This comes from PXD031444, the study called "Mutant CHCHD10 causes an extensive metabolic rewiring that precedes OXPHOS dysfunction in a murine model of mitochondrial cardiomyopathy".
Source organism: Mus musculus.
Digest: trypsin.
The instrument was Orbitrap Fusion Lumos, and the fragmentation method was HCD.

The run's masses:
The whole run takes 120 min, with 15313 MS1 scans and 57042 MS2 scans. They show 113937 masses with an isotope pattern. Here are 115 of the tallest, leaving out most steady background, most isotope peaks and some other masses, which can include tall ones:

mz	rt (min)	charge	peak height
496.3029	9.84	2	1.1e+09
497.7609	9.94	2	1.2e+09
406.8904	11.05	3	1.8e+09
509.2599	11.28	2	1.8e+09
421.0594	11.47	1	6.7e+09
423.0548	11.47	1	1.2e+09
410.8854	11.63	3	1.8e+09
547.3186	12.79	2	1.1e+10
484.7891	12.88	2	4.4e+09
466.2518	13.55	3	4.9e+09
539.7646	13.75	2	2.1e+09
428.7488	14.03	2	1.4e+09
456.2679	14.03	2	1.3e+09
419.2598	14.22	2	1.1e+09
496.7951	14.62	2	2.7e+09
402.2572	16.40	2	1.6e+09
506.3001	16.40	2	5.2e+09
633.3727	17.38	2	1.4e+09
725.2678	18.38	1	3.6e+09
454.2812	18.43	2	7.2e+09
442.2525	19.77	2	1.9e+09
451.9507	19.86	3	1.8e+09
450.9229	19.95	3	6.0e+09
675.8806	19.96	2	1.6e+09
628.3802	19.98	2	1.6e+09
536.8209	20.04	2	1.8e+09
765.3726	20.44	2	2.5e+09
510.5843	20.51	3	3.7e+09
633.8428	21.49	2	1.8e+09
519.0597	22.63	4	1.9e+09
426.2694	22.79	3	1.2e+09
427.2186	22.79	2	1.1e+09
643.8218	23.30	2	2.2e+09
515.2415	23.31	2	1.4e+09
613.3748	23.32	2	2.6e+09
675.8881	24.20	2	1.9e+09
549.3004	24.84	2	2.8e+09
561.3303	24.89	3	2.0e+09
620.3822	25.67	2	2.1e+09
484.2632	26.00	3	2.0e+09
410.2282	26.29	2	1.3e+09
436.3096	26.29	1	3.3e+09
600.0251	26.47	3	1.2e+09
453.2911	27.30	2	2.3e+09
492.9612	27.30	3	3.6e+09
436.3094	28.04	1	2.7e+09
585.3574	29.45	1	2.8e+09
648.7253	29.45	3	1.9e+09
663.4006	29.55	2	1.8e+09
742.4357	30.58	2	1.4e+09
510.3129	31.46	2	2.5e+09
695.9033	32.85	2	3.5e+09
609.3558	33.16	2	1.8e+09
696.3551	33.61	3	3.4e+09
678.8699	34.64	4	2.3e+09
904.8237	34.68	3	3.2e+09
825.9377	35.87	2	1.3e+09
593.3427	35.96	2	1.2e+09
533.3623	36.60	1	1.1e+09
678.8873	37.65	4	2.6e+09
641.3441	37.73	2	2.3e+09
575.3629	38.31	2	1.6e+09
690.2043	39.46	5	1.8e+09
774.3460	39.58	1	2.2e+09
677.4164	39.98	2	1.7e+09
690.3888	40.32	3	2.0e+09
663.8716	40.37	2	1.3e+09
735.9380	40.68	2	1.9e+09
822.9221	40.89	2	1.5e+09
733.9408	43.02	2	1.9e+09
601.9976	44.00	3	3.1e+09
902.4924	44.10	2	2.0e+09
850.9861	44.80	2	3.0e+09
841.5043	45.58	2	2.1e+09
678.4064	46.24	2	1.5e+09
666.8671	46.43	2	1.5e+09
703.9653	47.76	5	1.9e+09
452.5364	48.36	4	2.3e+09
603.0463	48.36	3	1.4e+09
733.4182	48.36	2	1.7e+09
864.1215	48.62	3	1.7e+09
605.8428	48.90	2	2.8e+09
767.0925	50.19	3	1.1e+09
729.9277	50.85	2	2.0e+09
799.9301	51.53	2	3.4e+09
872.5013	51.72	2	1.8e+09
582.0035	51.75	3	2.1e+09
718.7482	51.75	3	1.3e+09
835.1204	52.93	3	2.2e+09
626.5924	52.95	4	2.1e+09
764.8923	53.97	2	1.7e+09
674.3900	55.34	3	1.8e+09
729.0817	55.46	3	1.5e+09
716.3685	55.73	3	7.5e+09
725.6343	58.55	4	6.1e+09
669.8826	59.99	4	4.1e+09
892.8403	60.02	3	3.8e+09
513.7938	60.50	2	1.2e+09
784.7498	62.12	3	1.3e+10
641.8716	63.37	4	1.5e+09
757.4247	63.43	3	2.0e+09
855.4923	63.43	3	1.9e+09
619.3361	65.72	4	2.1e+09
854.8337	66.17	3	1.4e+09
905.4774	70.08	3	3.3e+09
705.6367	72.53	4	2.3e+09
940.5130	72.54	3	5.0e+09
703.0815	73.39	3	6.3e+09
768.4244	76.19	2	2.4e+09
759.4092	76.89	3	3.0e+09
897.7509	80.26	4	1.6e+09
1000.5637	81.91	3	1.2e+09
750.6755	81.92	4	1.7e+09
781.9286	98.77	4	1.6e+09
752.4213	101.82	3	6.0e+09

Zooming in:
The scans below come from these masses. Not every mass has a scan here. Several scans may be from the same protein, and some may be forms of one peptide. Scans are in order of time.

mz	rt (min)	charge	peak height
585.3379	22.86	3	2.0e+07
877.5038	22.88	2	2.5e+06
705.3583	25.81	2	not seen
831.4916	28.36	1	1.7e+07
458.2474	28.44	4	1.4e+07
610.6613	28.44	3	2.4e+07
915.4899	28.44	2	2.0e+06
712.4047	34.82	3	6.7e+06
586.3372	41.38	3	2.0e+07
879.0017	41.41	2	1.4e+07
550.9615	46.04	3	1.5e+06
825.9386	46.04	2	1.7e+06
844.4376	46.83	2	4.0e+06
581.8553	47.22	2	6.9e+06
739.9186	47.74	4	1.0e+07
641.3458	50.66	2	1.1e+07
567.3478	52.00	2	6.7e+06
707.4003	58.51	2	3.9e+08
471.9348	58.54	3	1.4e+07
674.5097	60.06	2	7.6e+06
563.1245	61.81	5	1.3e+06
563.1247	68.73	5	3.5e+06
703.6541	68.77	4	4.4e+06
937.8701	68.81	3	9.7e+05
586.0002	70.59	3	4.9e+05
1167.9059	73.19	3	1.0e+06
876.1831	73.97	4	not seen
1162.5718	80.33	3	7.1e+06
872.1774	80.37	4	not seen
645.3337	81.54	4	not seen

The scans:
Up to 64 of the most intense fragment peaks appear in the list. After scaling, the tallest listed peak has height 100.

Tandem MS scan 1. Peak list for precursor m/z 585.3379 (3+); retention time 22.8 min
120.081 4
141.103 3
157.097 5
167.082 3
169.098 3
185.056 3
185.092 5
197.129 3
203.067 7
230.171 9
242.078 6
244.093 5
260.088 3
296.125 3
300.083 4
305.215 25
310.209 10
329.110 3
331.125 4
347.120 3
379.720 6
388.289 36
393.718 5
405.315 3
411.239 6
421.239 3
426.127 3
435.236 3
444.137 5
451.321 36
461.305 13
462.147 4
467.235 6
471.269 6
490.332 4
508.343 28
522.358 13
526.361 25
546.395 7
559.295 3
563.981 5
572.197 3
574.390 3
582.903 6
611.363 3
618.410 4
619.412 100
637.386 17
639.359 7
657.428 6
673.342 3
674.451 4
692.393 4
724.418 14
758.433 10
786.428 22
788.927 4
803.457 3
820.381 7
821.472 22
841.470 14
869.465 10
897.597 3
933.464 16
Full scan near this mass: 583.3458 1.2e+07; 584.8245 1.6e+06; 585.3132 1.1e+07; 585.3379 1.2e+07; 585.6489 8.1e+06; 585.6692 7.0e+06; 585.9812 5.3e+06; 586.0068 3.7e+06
Fragment assignments: {"451.321": "y1 +K[+304.2071]", "522.358": "y2 +A", "619.412": "y3 +P", "310.209": "y3²⁺", "526.361": "y4²⁺ +K[+304.2071]", "582.903": "y5²⁺ +L", "260.088": "b3 +GSD", "347.120": "b4 +S", "462.147": "b5 +D", "574.390": "y5-NH3²⁺", "242.078": "b3-H2O", "329.110": "b4-H2O", "444.137": "b5-H2O", "572.197": "b6-H2O", "559.295": "b8-H2O²⁺", "331.125": "internal SDQ", "674.451": "internal QLK[+304.2071]", "305.215": "intact tag"}
Candidate peptides:
- GSDSDQLK[+304.2071]PAK[+304.2071] - 99%

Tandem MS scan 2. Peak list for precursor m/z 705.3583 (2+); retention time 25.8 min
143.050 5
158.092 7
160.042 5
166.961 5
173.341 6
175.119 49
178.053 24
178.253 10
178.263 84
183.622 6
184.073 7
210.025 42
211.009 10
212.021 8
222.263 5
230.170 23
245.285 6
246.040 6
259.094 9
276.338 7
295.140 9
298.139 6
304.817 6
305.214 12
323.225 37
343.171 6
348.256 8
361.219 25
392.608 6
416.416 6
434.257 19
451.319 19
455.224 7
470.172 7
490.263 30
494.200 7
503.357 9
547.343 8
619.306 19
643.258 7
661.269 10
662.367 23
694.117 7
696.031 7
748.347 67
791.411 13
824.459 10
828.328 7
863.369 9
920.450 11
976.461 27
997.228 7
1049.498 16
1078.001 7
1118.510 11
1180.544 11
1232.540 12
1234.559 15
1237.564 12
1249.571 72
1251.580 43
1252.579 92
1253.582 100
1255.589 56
Fragment assignments: {"175.119": "y1 +R", "361.219": "y3 +SV", "490.263": "y4 +E", "619.306": "y5 +E", "748.347": "y6 +E", "863.369": "y7 +D", "976.461": "y8 +L", "434.257": "b1 +[+304.2071]-E", "547.343": "b2 +L", "662.367": "b3 +D", "791.411": "b4 +E", "920.450": "b5 +E", "1049.498": "b6 +E", "158.092": "y1-NH3", "1118.510": "b7-H2O", "305.214": "intact tag"}
Candidate peptides:
- [+304.2071]-ELDEEESVR - 99%

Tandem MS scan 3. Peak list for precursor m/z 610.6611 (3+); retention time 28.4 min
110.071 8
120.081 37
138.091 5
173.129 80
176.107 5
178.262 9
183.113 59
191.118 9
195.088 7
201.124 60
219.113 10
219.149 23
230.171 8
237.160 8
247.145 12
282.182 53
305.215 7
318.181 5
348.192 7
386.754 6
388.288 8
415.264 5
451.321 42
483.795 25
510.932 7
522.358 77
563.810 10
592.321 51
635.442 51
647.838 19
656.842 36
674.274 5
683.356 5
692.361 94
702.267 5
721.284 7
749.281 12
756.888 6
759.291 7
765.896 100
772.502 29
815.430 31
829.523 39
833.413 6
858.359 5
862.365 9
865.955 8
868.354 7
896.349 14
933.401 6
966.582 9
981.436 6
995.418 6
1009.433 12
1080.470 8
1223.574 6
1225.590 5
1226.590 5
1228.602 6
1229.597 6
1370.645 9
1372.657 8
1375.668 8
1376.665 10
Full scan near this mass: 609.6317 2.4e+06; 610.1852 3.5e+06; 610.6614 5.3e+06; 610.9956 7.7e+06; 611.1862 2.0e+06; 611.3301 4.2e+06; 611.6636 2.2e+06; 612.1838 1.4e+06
Fragment assignments: {"451.321": "y1 +K[+304.2071]", "522.358": "y2 +A", "635.442": "y3 +L", "772.502": "y4 +H", "386.754": "y4²⁺", "829.523": "y5 +G", "415.264": "y5²⁺", "966.582": "y6 +H", "483.795": "y6²⁺", "563.810": "y7²⁺ +C[+57.0215]", "592.321": "y8²⁺ +G", "656.842": "y9²⁺ +E", "692.361": "y10²⁺ +A", "765.896": "y11²⁺ +F", "510.932": "y11³⁺", "815.430": "y12²⁺ +V", "865.955": "y13²⁺ +T", "201.124": "b2 +VT", "647.838": "y9-H2O²⁺", "683.356": "y10-H2O²⁺", "756.888": "y11-H2O²⁺", "183.113": "b2-H2O", "282.182": "b3-H2O", "173.129": "a2", "191.118": "internal FA-CO", "195.088": "internal HG", "219.113": "internal FA", "219.149": "internal VF-CO", "247.145": "internal VF", "318.181": "internal VFA", "348.192": "internal TVF", "110.071": "Imm-H", "120.081": "Imm-F", "305.215": "intact tag"}
Candidate peptides:
- VTVFAEGC[+57.0215]HGHLAK[+304.2071] - 99%

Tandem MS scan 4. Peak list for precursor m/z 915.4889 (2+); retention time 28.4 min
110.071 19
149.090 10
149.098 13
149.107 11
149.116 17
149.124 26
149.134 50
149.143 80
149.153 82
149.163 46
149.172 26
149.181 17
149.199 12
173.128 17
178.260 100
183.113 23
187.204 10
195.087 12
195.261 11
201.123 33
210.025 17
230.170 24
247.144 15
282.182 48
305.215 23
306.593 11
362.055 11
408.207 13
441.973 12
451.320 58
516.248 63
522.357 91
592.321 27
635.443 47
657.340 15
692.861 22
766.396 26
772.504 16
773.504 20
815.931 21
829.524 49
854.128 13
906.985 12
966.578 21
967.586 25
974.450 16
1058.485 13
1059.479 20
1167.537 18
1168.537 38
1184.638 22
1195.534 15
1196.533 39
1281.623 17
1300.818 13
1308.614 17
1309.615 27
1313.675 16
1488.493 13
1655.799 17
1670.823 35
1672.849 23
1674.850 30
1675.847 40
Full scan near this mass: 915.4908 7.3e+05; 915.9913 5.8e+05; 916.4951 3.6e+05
Same neutral mass as scan 3, in a different charge state and at about the same time. Shared peaks include that scan's b2, y1, y2, y3, y4, y5, y6 and y8²⁺.
Fragment assignments: {"451.320": "y1 +K[+304.2071]", "522.357": "y2 +A", "635.443": "y3 +L", "772.504": "y4 +H", "829.524": "y5 +G", "966.578": "y6 +H", "592.321": "y8²⁺ +GC[+57.0215]", "201.123": "b2 +VT", "1058.485": "b10", "1195.534": "b11 +H", "1308.614": "b12 +L", "183.113": "b2-H2O", "282.182": "b3-H2O", "173.128": "a2", "1167.537": "a11", "906.985": "precursor-NH3²⁺", "110.071": "Imm-H", "305.215": "intact tag", "967.586": "y6 isotope", "1309.615": "b12 isotope"}
Candidate peptides:
- VTVFAEGC[+57.0215]HGHLAK[+304.2071] - 99%

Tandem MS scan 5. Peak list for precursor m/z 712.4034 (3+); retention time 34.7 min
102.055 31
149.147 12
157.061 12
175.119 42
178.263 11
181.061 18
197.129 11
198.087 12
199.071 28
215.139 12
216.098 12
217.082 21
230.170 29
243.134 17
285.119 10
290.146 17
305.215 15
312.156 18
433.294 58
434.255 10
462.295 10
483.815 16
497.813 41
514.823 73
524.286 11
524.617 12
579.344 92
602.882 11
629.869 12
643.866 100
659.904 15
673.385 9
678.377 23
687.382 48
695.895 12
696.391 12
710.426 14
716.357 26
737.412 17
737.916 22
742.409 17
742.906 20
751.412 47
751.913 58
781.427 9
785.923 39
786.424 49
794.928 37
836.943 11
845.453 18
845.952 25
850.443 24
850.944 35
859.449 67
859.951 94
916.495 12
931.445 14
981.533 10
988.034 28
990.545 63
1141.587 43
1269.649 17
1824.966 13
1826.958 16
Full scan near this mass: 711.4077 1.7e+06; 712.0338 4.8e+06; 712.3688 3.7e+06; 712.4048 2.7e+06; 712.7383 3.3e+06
Fragment assignments: {"175.119": "y1 +R", "290.146": "y2 +D", "716.357": "y6", "931.445": "y8 +NT", "1141.587": "y10 +PL", "1269.649": "y12 +GA", "434.255": "b1 +[+304.2071]-E", "462.295": "b3²⁺ +K[+304.2071]G", "497.813": "b4²⁺ +A", "602.882": "b6²⁺ +PL", "659.904": "b7²⁺ +N", "710.426": "b8²⁺ +T", "102.055": "Imm-E", "305.215": "intact tag"}
Candidate peptides:
- [+304.2071]-EK[+304.2071]GAPLNTPVTEDR - 90%

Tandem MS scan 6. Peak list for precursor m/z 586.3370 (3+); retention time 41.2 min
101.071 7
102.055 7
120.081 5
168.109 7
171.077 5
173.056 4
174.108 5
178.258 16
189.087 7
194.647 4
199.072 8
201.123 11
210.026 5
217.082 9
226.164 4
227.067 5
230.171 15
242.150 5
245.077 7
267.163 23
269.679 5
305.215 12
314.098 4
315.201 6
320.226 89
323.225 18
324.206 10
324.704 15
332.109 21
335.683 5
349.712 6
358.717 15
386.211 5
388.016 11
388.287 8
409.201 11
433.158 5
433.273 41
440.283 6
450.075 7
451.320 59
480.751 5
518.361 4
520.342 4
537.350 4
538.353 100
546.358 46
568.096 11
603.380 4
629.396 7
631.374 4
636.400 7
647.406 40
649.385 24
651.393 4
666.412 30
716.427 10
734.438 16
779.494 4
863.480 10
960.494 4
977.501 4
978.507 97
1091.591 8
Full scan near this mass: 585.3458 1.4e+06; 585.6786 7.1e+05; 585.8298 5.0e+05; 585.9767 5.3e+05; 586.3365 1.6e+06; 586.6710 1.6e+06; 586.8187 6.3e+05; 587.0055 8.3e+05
Fragment assignments: {"451.320": "y1 +K[+304.2071]", "226.164": "y1²⁺", "538.353": "y2 +S", "269.679": "y2²⁺", "666.412": "y3 +Q", "779.494": "y4 +L", "433.273": "b1 +[+304.2071]-Q", "546.358": "b2 +L", "647.406": "b3 +T", "734.438": "b4 +S", "863.480": "b5 +E", "978.507": "b6 +N[+0.9840]", "1091.591": "b7 +L", "520.342": "y2-H2O", "649.385": "y3-NH3", "324.704": "y3-H2O²⁺", "629.396": "b3-H2O", "716.427": "b4-H2O", "960.494": "b6-H2O", "518.361": "a2", "171.077": "internal TS-H2O", "189.087": "internal TS", "199.072": "internal SE-H2O", "217.082": "internal SE", "227.067": "internal EN[+0.9840]-H2O", "242.150": "internal LQ", "245.077": "internal EN[+0.9840]", "314.098": "internal SEN[+0.9840]-H2O", "332.109": "internal SEN[+0.9840]", "433.158": "internal TSEN[+0.9840]", "101.071": "Imm-Q", "102.055": "Imm-E", "305.215": "intact tag"}
Candidate peptides:
- [+304.2071]-QLTSEN[+0.9840]LQSK[+304.2071] - 99%

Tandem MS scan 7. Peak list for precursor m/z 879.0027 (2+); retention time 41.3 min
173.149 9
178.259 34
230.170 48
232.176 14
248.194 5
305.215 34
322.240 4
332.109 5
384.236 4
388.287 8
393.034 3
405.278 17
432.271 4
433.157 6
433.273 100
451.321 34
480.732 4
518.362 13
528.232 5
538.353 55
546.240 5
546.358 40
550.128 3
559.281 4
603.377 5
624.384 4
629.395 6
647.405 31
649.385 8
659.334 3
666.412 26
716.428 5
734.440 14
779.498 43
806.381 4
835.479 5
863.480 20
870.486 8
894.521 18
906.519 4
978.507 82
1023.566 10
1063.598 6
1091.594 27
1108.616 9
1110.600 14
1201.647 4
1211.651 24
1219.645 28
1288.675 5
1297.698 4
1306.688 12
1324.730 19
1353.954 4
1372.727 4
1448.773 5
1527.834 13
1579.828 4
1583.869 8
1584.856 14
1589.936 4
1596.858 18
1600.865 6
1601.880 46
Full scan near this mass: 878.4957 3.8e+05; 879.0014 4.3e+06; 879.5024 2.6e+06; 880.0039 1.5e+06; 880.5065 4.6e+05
Same neutral mass as scan 6, at another charge and at about the same time. Recurring here: scan 6's b4, b5, b6, b7, y1, y2, y3 and y4.
Fragment assignments: {"451.321": "y1 +K[+304.2071]", "538.353": "y2 +S", "666.412": "y3 +Q", "779.498": "y4 +L", "894.521": "y5 +N[+0.9840]", "1023.566": "y6 +E", "1110.600": "y7 +S", "1211.651": "y8 +T", "1324.730": "y9 +L", "433.273": "b1 +[+304.2071]-Q", "546.358": "b2 +L", "647.405": "b3 +T", "734.440": "b4 +S", "863.480": "b5 +E", "978.507": "b6 +N[+0.9840]", "1091.594": "b7 +L", "1219.645": "b8 +Q", "1306.688": "b9 +S", "649.385": "y3-NH3", "629.395": "b3-H2O", "716.428": "b4-H2O", "1201.647": "b8-H2O", "1288.675": "b9-H2O", "405.278": "a1", "518.362": "a2", "1063.598": "a7", "870.486": "precursor-NH3²⁺", "332.109": "internal SEN[+0.9840]", "433.157": "internal TSEN[+0.9840]", "305.215": "intact tag"}
Candidate peptides:
- [+304.2071]-QLTSEN[+0.9840]LQSK[+304.2071] - 99%

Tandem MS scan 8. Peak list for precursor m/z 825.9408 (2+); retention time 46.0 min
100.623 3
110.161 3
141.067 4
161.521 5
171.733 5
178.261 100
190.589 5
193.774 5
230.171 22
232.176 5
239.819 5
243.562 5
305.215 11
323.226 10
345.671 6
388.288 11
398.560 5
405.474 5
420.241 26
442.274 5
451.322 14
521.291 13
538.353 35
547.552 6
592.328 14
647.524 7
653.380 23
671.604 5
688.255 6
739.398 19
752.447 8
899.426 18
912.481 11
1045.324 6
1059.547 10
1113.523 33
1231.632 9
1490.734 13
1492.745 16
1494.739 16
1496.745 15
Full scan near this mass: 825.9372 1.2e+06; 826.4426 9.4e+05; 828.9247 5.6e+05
Fragment assignments: {"451.322": "y1 +K[+304.2071]", "538.353": "y2 +S", "653.380": "y3 +D", "752.447": "y4 +V", "912.481": "y5 +C[+57.0215]", "1059.547": "y6 +F", "1231.632": "y8 +TA", "420.241": "b1 +[+304.2071]-D", "521.291": "b2 +T", "592.328": "b3 +A", "739.398": "b4 +F", "899.426": "b5 +C[+57.0215]", "1113.523": "b7 +VD", "305.215": "intact tag"}
Candidate peptides:
- [+304.2071]-DTAFC[+57.0215]VDSK[+304.2071] - 99%

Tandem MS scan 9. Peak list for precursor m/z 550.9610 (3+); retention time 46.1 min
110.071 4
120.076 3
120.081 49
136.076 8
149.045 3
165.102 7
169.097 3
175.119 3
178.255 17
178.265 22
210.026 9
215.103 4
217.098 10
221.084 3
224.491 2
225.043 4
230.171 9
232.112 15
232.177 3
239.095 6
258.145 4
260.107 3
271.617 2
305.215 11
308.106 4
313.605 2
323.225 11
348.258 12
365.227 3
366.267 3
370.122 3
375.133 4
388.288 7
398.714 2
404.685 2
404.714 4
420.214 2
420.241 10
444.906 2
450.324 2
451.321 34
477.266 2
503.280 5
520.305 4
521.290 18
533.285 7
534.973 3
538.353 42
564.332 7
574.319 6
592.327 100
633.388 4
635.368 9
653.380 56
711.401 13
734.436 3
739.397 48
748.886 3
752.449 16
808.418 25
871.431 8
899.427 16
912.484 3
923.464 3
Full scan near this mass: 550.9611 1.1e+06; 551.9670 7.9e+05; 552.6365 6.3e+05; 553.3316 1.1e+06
Same neutral mass as scan 8, at another charge and at about the same time. Shared peaks include that scan's b3, b4, b5, y1, y2, y3, y4 and y5.
Fragment assignments: {"451.321": "y1 +K[+304.2071]", "538.353": "y2 +S", "653.380": "y3 +D", "752.449": "y4 +V", "912.484": "y5 +C[+57.0215]", "420.241": "b1 +[+304.2071]-D", "521.290": "b2 +T", "592.327": "b3 +A", "739.397": "b4 +F", "899.427": "b5 +C[+57.0215]", "635.368": "y3-H2O", "734.436": "y4-H2O", "503.280": "b2-H2O", "574.319": "b3-H2O", "564.332": "a3", "711.401": "a4", "871.431": "a5", "215.103": "internal VD", "232.112": "internal C[+57.0215]V-CO", "260.107": "internal C[+57.0215]V", "308.106": "internal FC[+57.0215]", "375.133": "internal C[+57.0215]VD", "120.081": "Imm-F", "305.215": "intact tag"}
Candidate peptides:
- [+304.2071]-DTAFC[+57.0215]VDSK[+304.2071] - 99%

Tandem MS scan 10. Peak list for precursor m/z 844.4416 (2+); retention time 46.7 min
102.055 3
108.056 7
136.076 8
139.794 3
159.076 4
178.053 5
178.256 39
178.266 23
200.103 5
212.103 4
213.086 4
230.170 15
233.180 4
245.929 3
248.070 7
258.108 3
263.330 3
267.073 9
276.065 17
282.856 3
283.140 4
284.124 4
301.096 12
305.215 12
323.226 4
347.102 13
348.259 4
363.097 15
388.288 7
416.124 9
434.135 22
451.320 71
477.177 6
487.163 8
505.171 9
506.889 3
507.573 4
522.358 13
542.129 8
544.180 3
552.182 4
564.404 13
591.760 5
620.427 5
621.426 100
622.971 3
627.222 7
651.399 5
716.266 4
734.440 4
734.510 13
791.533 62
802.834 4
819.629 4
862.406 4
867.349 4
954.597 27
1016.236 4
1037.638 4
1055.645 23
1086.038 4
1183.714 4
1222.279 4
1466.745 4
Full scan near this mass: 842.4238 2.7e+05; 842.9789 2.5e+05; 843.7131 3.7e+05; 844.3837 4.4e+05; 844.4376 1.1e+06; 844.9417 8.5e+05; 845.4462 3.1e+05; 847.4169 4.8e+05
Fragment assignments: {"451.320": "y1 +K[+304.2071]", "564.404": "y2 +L", "621.426": "y3 +G", "734.510": "y4 +I", "791.533": "y5 +G", "954.597": "y6 +Y", "1055.645": "y7 +T", "159.076": "b2 +AS", "434.135": "b4 +C[+57.0215]D", "505.171": "b5 +A", "1037.638": "y7-H2O", "301.096": "b3-H2O", "416.124": "b4-H2O", "487.163": "b5-H2O", "716.266": "b7-H2O", "477.177": "a5", "200.103": "internal AQ", "248.070": "internal SC[+57.0215]", "276.065": "internal C[+57.0215]D", "347.102": "internal C[+57.0215]DA", "363.097": "internal SC[+57.0215]D", "136.076": "Imm-Y", "305.215": "intact tag"}
Candidate peptides:
- ASC[+57.0215]DAQTYGIGLK[+304.2071] - 99%

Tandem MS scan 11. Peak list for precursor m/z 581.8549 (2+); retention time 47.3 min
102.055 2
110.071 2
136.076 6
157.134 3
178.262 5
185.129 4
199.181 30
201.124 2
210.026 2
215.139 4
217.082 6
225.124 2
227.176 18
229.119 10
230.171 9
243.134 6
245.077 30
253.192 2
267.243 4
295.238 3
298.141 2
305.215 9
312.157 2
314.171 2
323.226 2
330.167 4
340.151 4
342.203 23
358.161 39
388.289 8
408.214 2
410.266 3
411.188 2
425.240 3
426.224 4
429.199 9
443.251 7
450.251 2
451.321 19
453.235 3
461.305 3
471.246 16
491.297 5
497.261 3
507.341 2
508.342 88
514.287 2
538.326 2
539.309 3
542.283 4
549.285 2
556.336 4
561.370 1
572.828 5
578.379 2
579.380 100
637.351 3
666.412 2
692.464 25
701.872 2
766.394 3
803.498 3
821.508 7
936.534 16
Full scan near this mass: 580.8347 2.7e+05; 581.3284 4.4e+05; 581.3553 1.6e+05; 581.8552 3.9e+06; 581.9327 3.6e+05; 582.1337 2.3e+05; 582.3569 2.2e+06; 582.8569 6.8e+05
Fragment assignments: none made
Candidate peptides: no peptide assigned

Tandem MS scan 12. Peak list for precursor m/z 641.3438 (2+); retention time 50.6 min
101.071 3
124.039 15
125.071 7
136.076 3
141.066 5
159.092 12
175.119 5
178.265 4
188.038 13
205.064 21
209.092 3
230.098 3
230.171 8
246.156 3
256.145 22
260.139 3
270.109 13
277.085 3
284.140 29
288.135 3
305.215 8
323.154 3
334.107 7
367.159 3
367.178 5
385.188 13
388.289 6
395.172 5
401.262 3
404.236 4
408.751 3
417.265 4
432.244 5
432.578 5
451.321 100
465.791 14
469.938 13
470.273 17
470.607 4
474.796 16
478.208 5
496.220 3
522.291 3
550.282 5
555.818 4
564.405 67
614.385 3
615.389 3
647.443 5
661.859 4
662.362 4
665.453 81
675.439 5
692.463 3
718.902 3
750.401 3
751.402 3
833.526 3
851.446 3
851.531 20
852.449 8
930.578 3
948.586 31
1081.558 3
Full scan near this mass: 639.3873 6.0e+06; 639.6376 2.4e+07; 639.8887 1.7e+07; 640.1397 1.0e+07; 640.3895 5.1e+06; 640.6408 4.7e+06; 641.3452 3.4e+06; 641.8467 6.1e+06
Fragment assignments: {"451.321": "y1 +K[+304.2071]", "564.405": "y2 +L", "665.453": "y3 +T", "851.531": "y4 +W", "948.586": "y5 +P", "474.796": "y5²⁺", "205.064": "b2 +GM[+15.9949]", "334.107": "b3 +E", "647.443": "y3-H2O", "833.526": "y4-H2O", "417.265": "y4-H2O²⁺", "930.578": "y5-H2O", "465.791": "y5-H2O²⁺", "141.066": "b2-CH4SO", "270.109": "b3-CH4SO", "367.159": "b4-CH4SO", "256.145": "internal PW-CO", "260.139": "internal WT-CO", "277.085": "internal M[+15.9949]E", "284.140": "internal PW", "288.135": "internal WT", "367.178": "internal PWT-H2O", "385.188": "internal PWT", "159.092": "Imm-W", "305.215": "intact tag"}
Candidate peptides:
- GM[+15.9949]EPWTLK[+304.2071] - 99%

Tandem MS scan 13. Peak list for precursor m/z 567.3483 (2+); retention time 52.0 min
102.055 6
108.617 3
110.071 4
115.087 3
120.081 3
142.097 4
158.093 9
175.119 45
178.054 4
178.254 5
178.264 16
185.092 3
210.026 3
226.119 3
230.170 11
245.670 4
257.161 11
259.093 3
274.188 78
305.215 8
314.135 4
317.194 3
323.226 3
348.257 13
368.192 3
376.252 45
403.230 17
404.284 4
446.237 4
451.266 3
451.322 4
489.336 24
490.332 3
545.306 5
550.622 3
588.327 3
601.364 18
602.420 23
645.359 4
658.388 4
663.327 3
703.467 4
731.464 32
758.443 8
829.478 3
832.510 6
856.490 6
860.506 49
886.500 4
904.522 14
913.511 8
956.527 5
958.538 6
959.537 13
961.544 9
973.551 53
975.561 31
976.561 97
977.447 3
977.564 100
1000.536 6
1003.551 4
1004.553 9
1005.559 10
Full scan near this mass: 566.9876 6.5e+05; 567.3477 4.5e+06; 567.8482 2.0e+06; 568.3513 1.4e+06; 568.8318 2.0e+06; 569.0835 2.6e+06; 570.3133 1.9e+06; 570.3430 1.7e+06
Fragment assignments: {"175.119": "y1 +R", "274.188": "y2 +V", "403.230": "y3 +E", "645.359": "y5 +LE", "758.443": "y6 +L", "376.252": "b1 +[+304.2071]-A", "489.336": "b2 +L", "602.420": "b3 +L", "731.464": "b4 +E", "860.506": "b5 +E", "158.093": "y1-NH3", "257.161": "y2-NH3", "348.257": "a1", "703.467": "a4", "832.510": "a5", "259.093": "internal EE", "102.055": "Imm-E", "305.215": "intact tag"}
Candidate peptides:
- [+304.2071]-ALLEEVR - 99%

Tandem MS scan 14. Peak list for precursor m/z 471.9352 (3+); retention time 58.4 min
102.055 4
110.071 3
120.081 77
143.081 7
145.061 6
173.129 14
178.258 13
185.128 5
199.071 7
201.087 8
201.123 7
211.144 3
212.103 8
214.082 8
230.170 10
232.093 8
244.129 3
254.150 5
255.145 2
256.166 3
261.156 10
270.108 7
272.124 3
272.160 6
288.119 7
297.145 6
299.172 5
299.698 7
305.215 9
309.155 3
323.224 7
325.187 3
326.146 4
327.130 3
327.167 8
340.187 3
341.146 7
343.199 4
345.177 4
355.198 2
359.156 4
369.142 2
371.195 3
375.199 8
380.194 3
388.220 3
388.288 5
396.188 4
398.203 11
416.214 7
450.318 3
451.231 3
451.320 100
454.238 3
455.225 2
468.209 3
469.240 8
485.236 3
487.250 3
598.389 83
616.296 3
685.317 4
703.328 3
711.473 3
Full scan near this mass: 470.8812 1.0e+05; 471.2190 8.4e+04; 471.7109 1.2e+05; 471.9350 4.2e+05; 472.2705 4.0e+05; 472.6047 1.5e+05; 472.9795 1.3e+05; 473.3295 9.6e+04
Fragment assignments: {"451.320": "y1 +K[+304.2071]", "598.389": "y2 +F", "299.698": "y2²⁺", "711.473": "y3 +I", "145.061": "b2 +SG", "232.093": "b3 +S", "345.177": "b4 +L", "416.214": "b5 +A", "487.250": "b6 +A", "616.296": "b7 +E", "703.328": "b8 +S", "214.082": "b3-H2O", "327.167": "b4-H2O", "398.203": "b5-H2O", "469.240": "b6-H2O", "685.317": "b8-H2O", "388.220": "a5", "143.081": "internal AA", "173.129": "internal SL-CO", "185.128": "internal LA", "201.087": "internal AE", "201.123": "internal SL", "254.150": "internal SLA-H2O", "256.166": "internal LAA", "270.108": "internal AES-H2O", "272.124": "internal AAE", "272.160": "internal SLA", "288.119": "internal AES", "343.199": "internal SLAA", "359.156": "internal AAES", "102.055": "Imm-E", "120.081": "Imm-F", "305.215": "intact tag"}
Candidate peptides:
- SGSLAAESIFK[+304.2071] - 99%

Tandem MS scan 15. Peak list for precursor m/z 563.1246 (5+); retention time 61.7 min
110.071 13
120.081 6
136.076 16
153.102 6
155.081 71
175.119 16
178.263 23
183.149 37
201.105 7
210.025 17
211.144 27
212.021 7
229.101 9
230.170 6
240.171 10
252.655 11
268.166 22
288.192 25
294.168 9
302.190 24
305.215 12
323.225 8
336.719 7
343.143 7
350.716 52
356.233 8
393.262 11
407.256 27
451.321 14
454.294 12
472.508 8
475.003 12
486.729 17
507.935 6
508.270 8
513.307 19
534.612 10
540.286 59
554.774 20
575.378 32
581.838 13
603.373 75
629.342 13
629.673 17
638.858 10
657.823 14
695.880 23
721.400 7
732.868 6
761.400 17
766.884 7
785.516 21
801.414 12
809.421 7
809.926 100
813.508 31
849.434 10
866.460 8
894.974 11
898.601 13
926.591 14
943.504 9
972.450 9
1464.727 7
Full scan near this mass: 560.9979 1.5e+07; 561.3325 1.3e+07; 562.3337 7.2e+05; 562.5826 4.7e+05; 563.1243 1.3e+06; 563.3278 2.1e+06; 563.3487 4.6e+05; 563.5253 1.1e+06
Fragment assignments: {"175.119": "y1 +R", "721.400": "y6", "657.823": "y11²⁺", "356.233": "b3²⁺ +[+304.2071]-HRI", "454.294": "b5²⁺ +PV", "110.071": "Imm-H", "136.076": "Imm-Y", "305.215": "intact tag"}
Candidate peptides:
- [+304.2071]-HRIPVPILPGLPMNNHGNYIVR - 60%

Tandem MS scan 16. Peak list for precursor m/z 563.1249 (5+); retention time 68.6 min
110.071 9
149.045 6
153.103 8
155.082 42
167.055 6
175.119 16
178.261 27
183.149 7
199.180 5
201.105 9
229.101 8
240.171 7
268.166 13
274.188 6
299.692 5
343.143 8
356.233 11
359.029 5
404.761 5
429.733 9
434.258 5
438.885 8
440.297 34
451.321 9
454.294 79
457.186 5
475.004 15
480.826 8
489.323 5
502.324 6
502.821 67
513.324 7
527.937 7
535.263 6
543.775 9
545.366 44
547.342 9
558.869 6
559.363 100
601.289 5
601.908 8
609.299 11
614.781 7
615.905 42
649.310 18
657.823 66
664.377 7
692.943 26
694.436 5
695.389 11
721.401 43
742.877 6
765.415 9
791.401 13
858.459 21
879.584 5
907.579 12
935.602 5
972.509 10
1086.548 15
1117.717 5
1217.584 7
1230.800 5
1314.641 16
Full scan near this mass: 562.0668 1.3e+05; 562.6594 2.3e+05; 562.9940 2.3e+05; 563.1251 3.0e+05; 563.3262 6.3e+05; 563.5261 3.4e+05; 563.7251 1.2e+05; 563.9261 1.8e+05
Fragment assignments: {"175.119": "y1 +R", "274.188": "y2 +V", "664.377": "y5 +NYI", "721.401": "y6 +G", "858.459": "y7 +H", "429.733": "y7²⁺", "972.509": "y8 +N", "1086.548": "y9 +N", "543.775": "y9²⁺", "1217.584": "y10 +M", "609.299": "y10²⁺", "1314.641": "y11 +P", "657.823": "y11²⁺", "438.885": "y11³⁺", "742.877": "y13²⁺ +GL", "791.401": "y14²⁺ +P", "527.937": "y14³⁺", "299.692": "b2²⁺ +[+304.2071]-HR", "356.233": "b3²⁺ +I", "404.761": "b4²⁺ +P", "907.579": "b5 +V", "454.294": "b5²⁺", "502.821": "b6²⁺ +P", "1117.717": "b7 +I", "559.363": "b7²⁺", "1230.800": "b8 +L", "615.905": "b8²⁺", "692.943": "b10²⁺ +PG", "535.263": "y9-NH3²⁺", "649.310": "y11-NH3²⁺", "694.436": "b3-NH3", "879.584": "a5", "155.082": "internal PG", "201.105": "internal PM-CO", "229.101": "internal PM", "268.166": "internal LPG", "343.143": "internal PMN", "457.186": "internal PMNN", "110.071": "Imm-H"}
Candidate peptides:
- [+304.2071]-HRIPVPILPGLPMNNHGNYIVR - 99%

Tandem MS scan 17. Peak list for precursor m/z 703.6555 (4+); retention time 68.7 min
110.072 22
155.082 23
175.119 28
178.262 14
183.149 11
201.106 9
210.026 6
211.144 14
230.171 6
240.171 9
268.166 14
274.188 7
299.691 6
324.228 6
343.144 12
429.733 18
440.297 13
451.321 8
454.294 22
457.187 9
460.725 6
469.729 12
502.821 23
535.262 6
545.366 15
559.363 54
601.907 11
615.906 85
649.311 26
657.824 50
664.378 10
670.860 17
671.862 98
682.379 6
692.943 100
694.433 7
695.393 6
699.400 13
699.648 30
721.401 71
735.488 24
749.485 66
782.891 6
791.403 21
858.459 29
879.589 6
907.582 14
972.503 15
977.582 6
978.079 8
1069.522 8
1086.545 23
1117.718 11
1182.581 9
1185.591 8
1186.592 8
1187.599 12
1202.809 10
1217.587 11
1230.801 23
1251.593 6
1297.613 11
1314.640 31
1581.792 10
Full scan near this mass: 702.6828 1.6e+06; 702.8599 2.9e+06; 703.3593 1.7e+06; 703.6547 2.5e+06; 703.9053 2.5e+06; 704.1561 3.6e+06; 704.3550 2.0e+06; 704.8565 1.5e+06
The same neutral mass as scan 16, at another charge and at about the same time. The peaks in common include that scan's y7, y7²⁺, y8, y9, y10, y11, y11²⁺ and y14²⁺.
Fragment assignments: {"175.119": "y1 +R", "274.188": "y2 +V", "664.378": "y5 +NYI", "721.401": "y6 +G", "858.459": "y7 +H", "429.733": "y7²⁺", "972.503": "y8 +N", "1086.545": "y9 +N", "1217.587": "y10 +M", "1314.640": "y11 +P", "657.824": "y11²⁺", "1581.792": "y14 +PGL", "791.403": "y14²⁺", "299.691": "b2²⁺ +[+304.2071]-HR", "907.582": "b5 +IPV", "454.294": "b5²⁺", "502.821": "b6²⁺ +P", "1117.718": "b7 +I", "559.363": "b7²⁺", "1230.801": "b8 +L", "615.906": "b8²⁺", "692.943": "b10²⁺ +PG", "749.485": "b11²⁺ +L", "977.582": "b15²⁺", "1069.522": "y9-NH3", "535.262": "y9-NH3²⁺", "1297.613": "y11-NH3", "649.311": "y11-NH3²⁺", "782.891": "y14-NH3²⁺", "694.433": "b3-NH3", "879.589": "a5", "1202.809": "a8", "699.400": "precursor-NH3⁴⁺", "155.082": "internal PG", "183.149": "internal IP-CO", "211.144": "internal IP", "268.166": "internal LPG", "324.228": "internal PIL", "343.144": "internal PMN", "457.187": "internal PMNN", "110.072": "Imm-H", "699.648": "precursor-NH3⁴⁺ isotope", "978.079": "b15²⁺ isotope"}
Candidate peptides:
- [+304.2071]-HRIPVPILPGLPMNNHGNYIVR - 99%

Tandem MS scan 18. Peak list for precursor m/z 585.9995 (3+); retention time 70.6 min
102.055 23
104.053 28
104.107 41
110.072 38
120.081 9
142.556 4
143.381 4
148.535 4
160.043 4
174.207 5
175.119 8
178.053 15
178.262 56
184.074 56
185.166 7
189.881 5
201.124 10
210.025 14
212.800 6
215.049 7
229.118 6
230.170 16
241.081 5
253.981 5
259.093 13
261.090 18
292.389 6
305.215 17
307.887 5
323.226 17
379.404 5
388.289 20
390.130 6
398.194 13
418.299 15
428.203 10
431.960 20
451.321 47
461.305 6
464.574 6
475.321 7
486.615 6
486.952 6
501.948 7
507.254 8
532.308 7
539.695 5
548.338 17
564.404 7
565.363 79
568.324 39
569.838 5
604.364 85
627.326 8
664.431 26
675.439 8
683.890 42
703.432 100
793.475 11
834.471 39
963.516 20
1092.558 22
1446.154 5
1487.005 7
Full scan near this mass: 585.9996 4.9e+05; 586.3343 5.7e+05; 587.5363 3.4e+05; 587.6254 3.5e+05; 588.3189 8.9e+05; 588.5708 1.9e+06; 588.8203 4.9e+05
Fragment assignments: {"451.321": "y1 +K[+304.2071]", "565.363": "y2 +N", "664.431": "y3 +V", "793.475": "y4 +E", "418.299": "b1 +[+304.2071]-L", "475.321": "b2 +G", "604.364": "b3 +E", "703.432": "b4 +V", "834.471": "b5 +M", "963.516": "b6 +E", "1092.558": "b7 +E", "548.338": "y2-NH3", "675.439": "a4", "201.124": "internal EV-CO", "229.118": "internal EV", "241.081": "internal EE-H2O", "259.093": "internal EE", "261.090": "internal ME", "102.055": "Imm-E", "104.053": "Imm-M", "305.215": "intact tag"}
Candidate peptides:
- [+304.2071]-LGEVMEEVNK[+304.2071] - 99%

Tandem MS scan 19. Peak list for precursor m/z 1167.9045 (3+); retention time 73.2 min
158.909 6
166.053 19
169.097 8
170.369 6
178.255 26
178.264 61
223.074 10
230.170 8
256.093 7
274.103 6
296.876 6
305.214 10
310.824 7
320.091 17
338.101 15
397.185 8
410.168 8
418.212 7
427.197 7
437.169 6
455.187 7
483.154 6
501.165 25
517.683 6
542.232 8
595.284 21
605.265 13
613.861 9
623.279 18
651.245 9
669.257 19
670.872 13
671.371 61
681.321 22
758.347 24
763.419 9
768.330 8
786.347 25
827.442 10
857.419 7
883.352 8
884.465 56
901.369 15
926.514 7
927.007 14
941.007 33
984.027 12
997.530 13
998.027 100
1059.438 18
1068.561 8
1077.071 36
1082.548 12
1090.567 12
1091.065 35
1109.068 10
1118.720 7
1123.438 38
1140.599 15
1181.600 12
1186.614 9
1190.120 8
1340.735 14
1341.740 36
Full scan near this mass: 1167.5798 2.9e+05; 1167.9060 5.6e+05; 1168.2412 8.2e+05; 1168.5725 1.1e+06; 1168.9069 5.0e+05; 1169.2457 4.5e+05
Fragment assignments: {"166.053": "y1 +M[+15.9949]", "223.074": "y2 +G", "338.101": "y3 +N[+0.9840]", "501.165": "y4 +Y", "669.257": "y6 +PA", "1123.438": "y12", "681.321": "b3 +[+304.2071]-TC[+57.0215]D", "613.861": "b5²⁺ +IK[+304.2071]", "1341.740": "b6 +D", "671.371": "b6²⁺", "763.419": "b8²⁺ +PS", "827.442": "b9²⁺ +Q", "884.465": "b10²⁺ +N", "941.007": "b11²⁺ +I", "998.027": "b12²⁺ +N", "1091.065": "b13²⁺ +W", "1140.599": "b14²⁺ +V", "274.103": "y3-CH4SO", "320.091": "y3-H2O", "437.169": "y4-CH4SO", "483.154": "y4-H2O", "1059.438": "y12-CH4SO", "1082.548": "b13-NH3²⁺", "169.097": "internal PA", "427.197": "internal PSQN", "455.187": "internal PEGGGG", "305.214": "intact tag"}
Candidate peptides:
- [+304.2071]-TC[+57.0215]DIK[+304.2071]DPSQNINWVVPEGGGGPAYN[+0.9840]GM[+15.9949] - 98%

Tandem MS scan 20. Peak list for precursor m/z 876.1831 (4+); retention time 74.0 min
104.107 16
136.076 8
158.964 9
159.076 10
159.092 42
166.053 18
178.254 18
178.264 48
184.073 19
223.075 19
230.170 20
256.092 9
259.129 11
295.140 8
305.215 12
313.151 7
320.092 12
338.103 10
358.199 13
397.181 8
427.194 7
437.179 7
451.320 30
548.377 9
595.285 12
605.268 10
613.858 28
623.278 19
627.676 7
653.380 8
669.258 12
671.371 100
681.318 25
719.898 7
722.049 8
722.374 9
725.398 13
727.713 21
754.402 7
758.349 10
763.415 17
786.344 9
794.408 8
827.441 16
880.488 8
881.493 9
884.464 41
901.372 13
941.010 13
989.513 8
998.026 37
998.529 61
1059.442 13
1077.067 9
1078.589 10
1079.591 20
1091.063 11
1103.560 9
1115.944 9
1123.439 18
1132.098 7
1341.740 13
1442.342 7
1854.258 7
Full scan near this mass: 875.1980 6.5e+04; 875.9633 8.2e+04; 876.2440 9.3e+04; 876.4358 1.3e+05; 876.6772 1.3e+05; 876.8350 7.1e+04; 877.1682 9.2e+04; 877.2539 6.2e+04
Same neutral mass as scan 19, at another charge. The peaks in common include scan 19's b11²⁺, b12²⁺, b13²⁺, y1, y2, y3, y6 and y12.
Fragment assignments: {"166.053": "y1 +M[+15.9949]", "223.075": "y2 +G", "338.103": "y3 +N[+0.9840]", "669.258": "y6 +PAY", "1123.439": "y12", "681.318": "b3 +[+304.2071]-TC[+57.0215]D", "794.408": "b4 +I", "613.858": "b5²⁺ +K[+304.2071]", "1341.740": "b6 +D", "671.371": "b6²⁺", "719.898": "b7²⁺ +P", "763.415": "b8²⁺ +S", "827.441": "b9²⁺ +Q", "884.464": "b10²⁺ +N", "941.010": "b11²⁺ +I", "998.026": "b12²⁺ +N", "1091.063": "b13²⁺ +W", "159.076": "y2-CH4SO", "320.092": "y3-H2O", "1059.442": "y12-CH4SO", "754.402": "b8-H2O²⁺", "989.513": "b12-NH3²⁺", "1132.098": "b14-NH3²⁺", "295.140": "internal PSQ-H2O", "313.151": "internal PSQ", "427.194": "internal PSQN", "136.076": "Imm-Y", "159.092": "Imm-W", "305.215": "intact tag", "998.529": "b12²⁺ isotope"}
Candidate peptides:
- [+304.2071]-TC[+57.0215]DIK[+304.2071]DPSQNINWVVPEGGGGPAYN[+0.9840]GM[+15.9949] - 98%

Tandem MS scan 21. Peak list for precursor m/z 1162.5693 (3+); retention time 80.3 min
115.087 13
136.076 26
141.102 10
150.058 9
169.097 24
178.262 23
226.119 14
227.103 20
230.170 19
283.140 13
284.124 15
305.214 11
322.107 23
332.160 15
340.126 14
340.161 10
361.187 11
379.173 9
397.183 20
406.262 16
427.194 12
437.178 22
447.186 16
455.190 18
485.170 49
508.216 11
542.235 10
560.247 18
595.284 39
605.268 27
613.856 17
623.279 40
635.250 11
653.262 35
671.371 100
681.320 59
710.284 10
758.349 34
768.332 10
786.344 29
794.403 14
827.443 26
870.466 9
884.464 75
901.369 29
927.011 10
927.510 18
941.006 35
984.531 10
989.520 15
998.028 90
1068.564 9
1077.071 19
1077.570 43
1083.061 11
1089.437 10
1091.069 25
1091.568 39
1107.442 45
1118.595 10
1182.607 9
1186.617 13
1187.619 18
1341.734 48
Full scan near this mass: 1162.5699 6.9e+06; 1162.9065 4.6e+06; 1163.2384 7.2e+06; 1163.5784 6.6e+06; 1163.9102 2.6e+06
Relative to scan 19, the neutral mass is about 16.01 Da lighter. Recurring here: that scan's b5²⁺, b6, b6²⁺, b9²⁺, b10²⁺, b11²⁺, b12²⁺ and b13²⁺. Shifted by that mass: scan 19's y4 to 485.170, y6 to 653.262, y12 to 1107.442.
Fragment assignments: {"150.058": "y1 +M", "322.107": "y3 +N[+0.9840]G", "485.170": "y4 +Y", "653.262": "y6 +PA", "710.284": "y7 +G", "1107.442": "y12", "406.262": "b1 +[+304.2071]-T", "681.320": "b3 +C[+57.0215]D", "794.403": "b4 +I", "613.856": "b5²⁺ +K[+304.2071]", "1341.734": "b6 +D", "671.371": "b6²⁺", "827.443": "b9²⁺ +PSQ", "884.464": "b10²⁺ +N", "941.006": "b11²⁺ +I", "998.028": "b12²⁺ +N", "1091.069": "b13²⁺ +W", "1089.437": "y12-H2O", "989.520": "b12-NH3²⁺", "141.102": "internal PA-CO", "169.097": "internal PA", "226.119": "internal GPA", "227.103": "internal PE", "283.140": "internal GGPA", "284.124": "internal PEG", "332.160": "internal PAY", "427.194": "internal PSQN", "447.186": "internal PAYN[+0.9840]", "455.190": "internal PEGGGG", "136.076": "Imm-Y", "305.214": "intact tag", "1091.568": "b13²⁺ isotope"}
Candidate peptides:
- [+304.2071]-TC[+57.0215]DIK[+304.2071]DPSQNINWVVPEGGGGPAYN[+0.9840]GM - 95%

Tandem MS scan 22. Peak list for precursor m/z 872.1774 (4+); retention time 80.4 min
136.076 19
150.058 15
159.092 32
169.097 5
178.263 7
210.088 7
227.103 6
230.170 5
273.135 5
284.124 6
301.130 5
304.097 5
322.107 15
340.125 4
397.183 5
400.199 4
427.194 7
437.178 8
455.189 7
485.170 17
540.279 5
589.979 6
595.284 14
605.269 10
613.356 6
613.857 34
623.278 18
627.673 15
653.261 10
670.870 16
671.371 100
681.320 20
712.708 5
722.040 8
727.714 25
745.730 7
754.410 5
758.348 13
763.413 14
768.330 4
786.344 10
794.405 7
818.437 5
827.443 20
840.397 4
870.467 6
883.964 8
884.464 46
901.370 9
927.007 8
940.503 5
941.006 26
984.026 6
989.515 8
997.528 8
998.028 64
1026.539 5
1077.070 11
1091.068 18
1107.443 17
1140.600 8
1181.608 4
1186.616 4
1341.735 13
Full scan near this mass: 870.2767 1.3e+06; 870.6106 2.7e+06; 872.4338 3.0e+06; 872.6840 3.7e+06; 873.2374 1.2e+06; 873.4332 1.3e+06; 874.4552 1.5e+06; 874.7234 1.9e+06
The same neutral mass as scan 21, at another charge and at about the same time. The peaks in common include that scan's b11²⁺, b12²⁺, b13²⁺, y1, y3, y4, y6 and y12.
Fragment assignments: {"150.058": "y1 +M", "322.107": "y3 +N[+0.9840]G", "485.170": "y4 +Y", "653.261": "y6 +PA", "1107.443": "y12", "681.320": "b3 +[+304.2071]-TC[+57.0215]D", "794.405": "b4 +I", "613.857": "b5²⁺ +K[+304.2071]", "1341.735": "b6 +D", "671.371": "b6²⁺", "763.413": "b8²⁺ +PS", "827.443": "b9²⁺ +Q", "884.464": "b10²⁺ +N", "941.006": "b11²⁺ +I", "998.028": "b12²⁺ +N", "1091.068": "b13²⁺ +W", "1140.600": "b14²⁺ +V", "304.097": "y3-H2O", "754.410": "b8-H2O²⁺", "818.437": "b9-H2O²⁺", "989.515": "b12-NH3²⁺", "169.097": "internal PA", "227.103": "internal PE", "273.135": "internal NW-CO", "284.124": "internal PEG", "301.130": "internal NW", "400.199": "internal NWV", "427.194": "internal PSQN", "455.189": "internal PEGGGG", "540.279": "internal PSQNI", "136.076": "Imm-Y", "159.092": "Imm-W"}
Candidate peptides:
- [+304.2071]-TC[+57.0215]DIK[+304.2071]DPSQNINWVVPEGGGGPAYN[+0.9840]GM - 95%

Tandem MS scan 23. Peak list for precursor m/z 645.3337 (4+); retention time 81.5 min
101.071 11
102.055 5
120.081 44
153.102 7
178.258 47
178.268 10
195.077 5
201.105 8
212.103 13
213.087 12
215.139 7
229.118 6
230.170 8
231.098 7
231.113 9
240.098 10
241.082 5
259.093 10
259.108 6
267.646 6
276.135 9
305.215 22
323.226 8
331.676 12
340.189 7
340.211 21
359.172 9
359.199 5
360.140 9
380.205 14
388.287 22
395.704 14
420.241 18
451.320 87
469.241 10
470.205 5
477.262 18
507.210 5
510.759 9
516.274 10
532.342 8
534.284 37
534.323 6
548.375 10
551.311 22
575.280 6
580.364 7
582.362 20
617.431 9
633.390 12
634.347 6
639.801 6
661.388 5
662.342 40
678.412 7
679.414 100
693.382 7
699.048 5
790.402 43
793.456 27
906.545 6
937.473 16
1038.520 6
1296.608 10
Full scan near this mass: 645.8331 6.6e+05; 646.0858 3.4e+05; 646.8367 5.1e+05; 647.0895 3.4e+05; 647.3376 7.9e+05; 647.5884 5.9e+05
Fragment assignments: {"451.320": "y1 +K[+304.2071]", "582.362": "y2 +M", "679.414": "y3 +P", "340.211": "y3²⁺", "793.456": "y4 +N", "906.545": "y5 +L", "420.241": "b1 +[+304.2071]-D", "477.262": "b2 +G", "534.284": "b3 +G", "662.342": "b4 +Q", "790.402": "b5 +Q", "937.473": "b6 +F", "1038.520": "b7 +T", "1296.608": "b9 +EE", "516.274": "b3-H2O", "634.347": "a4", "212.103": "internal NP", "213.087": "internal TE-H2O", "215.139": "internal TL", "231.098": "internal TE", "241.082": "internal EE-H2O", "259.093": "internal EE", "276.135": "internal QF", "360.140": "internal TEE", "507.210": "internal FTEE", "101.071": "Imm-Q", "102.055": "Imm-E", "120.081": "Imm-F", "305.215": "intact tag"}
Candidate peptides:
- [+304.2071]-DGGQQFTEEFQTLNPMK[+304.2071] - 99%

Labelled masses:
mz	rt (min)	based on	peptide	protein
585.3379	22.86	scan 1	GSDSDQLK[+304.2071]PAK[+304.2071]	Etfdh
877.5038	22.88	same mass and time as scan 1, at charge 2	GSDSDQLK[+304.2071]PAK[+304.2071]	Etfdh
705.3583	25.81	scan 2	[+304.2071]-ELDEEESVR	Kifbp
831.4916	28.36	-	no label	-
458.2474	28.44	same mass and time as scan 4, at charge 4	VTVFAEGC[+57.0215]HGHLAK[+304.2071]	Etfdh
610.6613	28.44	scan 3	VTVFAEGC[+57.0215]HGHLAK[+304.2071]	Etfdh
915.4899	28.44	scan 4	VTVFAEGC[+57.0215]HGHLAK[+304.2071]	Etfdh
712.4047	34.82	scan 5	[+304.2071]-EK[+304.2071]GAPLNTPVTEDR	Etfdh
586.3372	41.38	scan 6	[+304.2071]-QLTSEN[+0.9840]LQSK[+304.2071]	Etfdh
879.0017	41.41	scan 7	[+304.2071]-QLTSEN[+0.9840]LQSK[+304.2071]	Etfdh
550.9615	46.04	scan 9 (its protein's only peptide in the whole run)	[+304.2071]-DTAFC[+57.0215]VDSK[+304.2071]	Lgi3 (rests on one peptide)
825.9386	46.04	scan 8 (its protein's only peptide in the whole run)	[+304.2071]-DTAFC[+57.0215]VDSK[+304.2071]	Lgi3 (rests on one peptide)
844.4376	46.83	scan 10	ASC[+57.0215]DAQTYGIGLK[+304.2071]	Etfdh
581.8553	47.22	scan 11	no label	-
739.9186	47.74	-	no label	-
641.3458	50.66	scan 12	GM[+15.9949]EPWTLK[+304.2071]	Etfdh
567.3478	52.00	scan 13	[+304.2071]-ALLEEVR	Kifbp
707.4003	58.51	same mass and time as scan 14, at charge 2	SGSLAAESIFK[+304.2071]	Etfdh
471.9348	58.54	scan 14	SGSLAAESIFK[+304.2071]	Etfdh
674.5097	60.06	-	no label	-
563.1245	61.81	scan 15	[+304.2071]-HRIPVPILPGLPMNNHGNYIVR (uncertain)	Etfdh, if the peptide is right
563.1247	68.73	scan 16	[+304.2071]-HRIPVPILPGLPMNNHGNYIVR	Etfdh
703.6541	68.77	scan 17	[+304.2071]-HRIPVPILPGLPMNNHGNYIVR	Etfdh
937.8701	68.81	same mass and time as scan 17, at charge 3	[+304.2071]-HRIPVPILPGLPMNNHGNYIVR	Etfdh
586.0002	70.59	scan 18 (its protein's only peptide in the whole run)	[+304.2071]-LGEVMEEVNK[+304.2071]	Shtn1 (rests on one peptide)
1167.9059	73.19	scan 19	[+304.2071]-TC[+57.0215]DIK[+304.2071]DPSQNINWVVPEGGGGPAYN[+0.9840]GM[+15.9949]	Etfdh
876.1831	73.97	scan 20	[+304.2071]-TC[+57.0215]DIK[+304.2071]DPSQNINWVVPEGGGGPAYN[+0.9840]GM[+15.9949]	Etfdh
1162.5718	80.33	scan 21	[+304.2071]-TC[+57.0215]DIK[+304.2071]DPSQNINWVVPEGGGGPAYN[+0.9840]GM	Etfdh
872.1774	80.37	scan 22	[+304.2071]-TC[+57.0215]DIK[+304.2071]DPSQNINWVVPEGGGGPAYN[+0.9840]GM	Etfdh
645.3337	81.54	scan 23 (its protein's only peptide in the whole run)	[+304.2071]-DGGQQFTEEFQTLNPMK[+304.2071]	Gstz1 (rests on one peptide)

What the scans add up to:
- Scans 1, 3, 4, 5, 6, 7, 10, 12, 14, 16, 17, 19, 20, 21 and 22: 9 peptides of Electron transfer flavoprotein-ubiquinone oxidoreductase, mitochondrial (Etfdh, Q921G7). These scans cover residues 132-145, 153-174, 240-253, 263-275, 405-425, 479-486, 489-499 and 590-616 of its 616 residues. Scan 15 may belong here too.
- Scans 2 and 13: 2 peptides of KIF-binding protein (Kifbp, Q6ZPU9). These scans cover residues 41-47 and 347-355 of its 617 residues.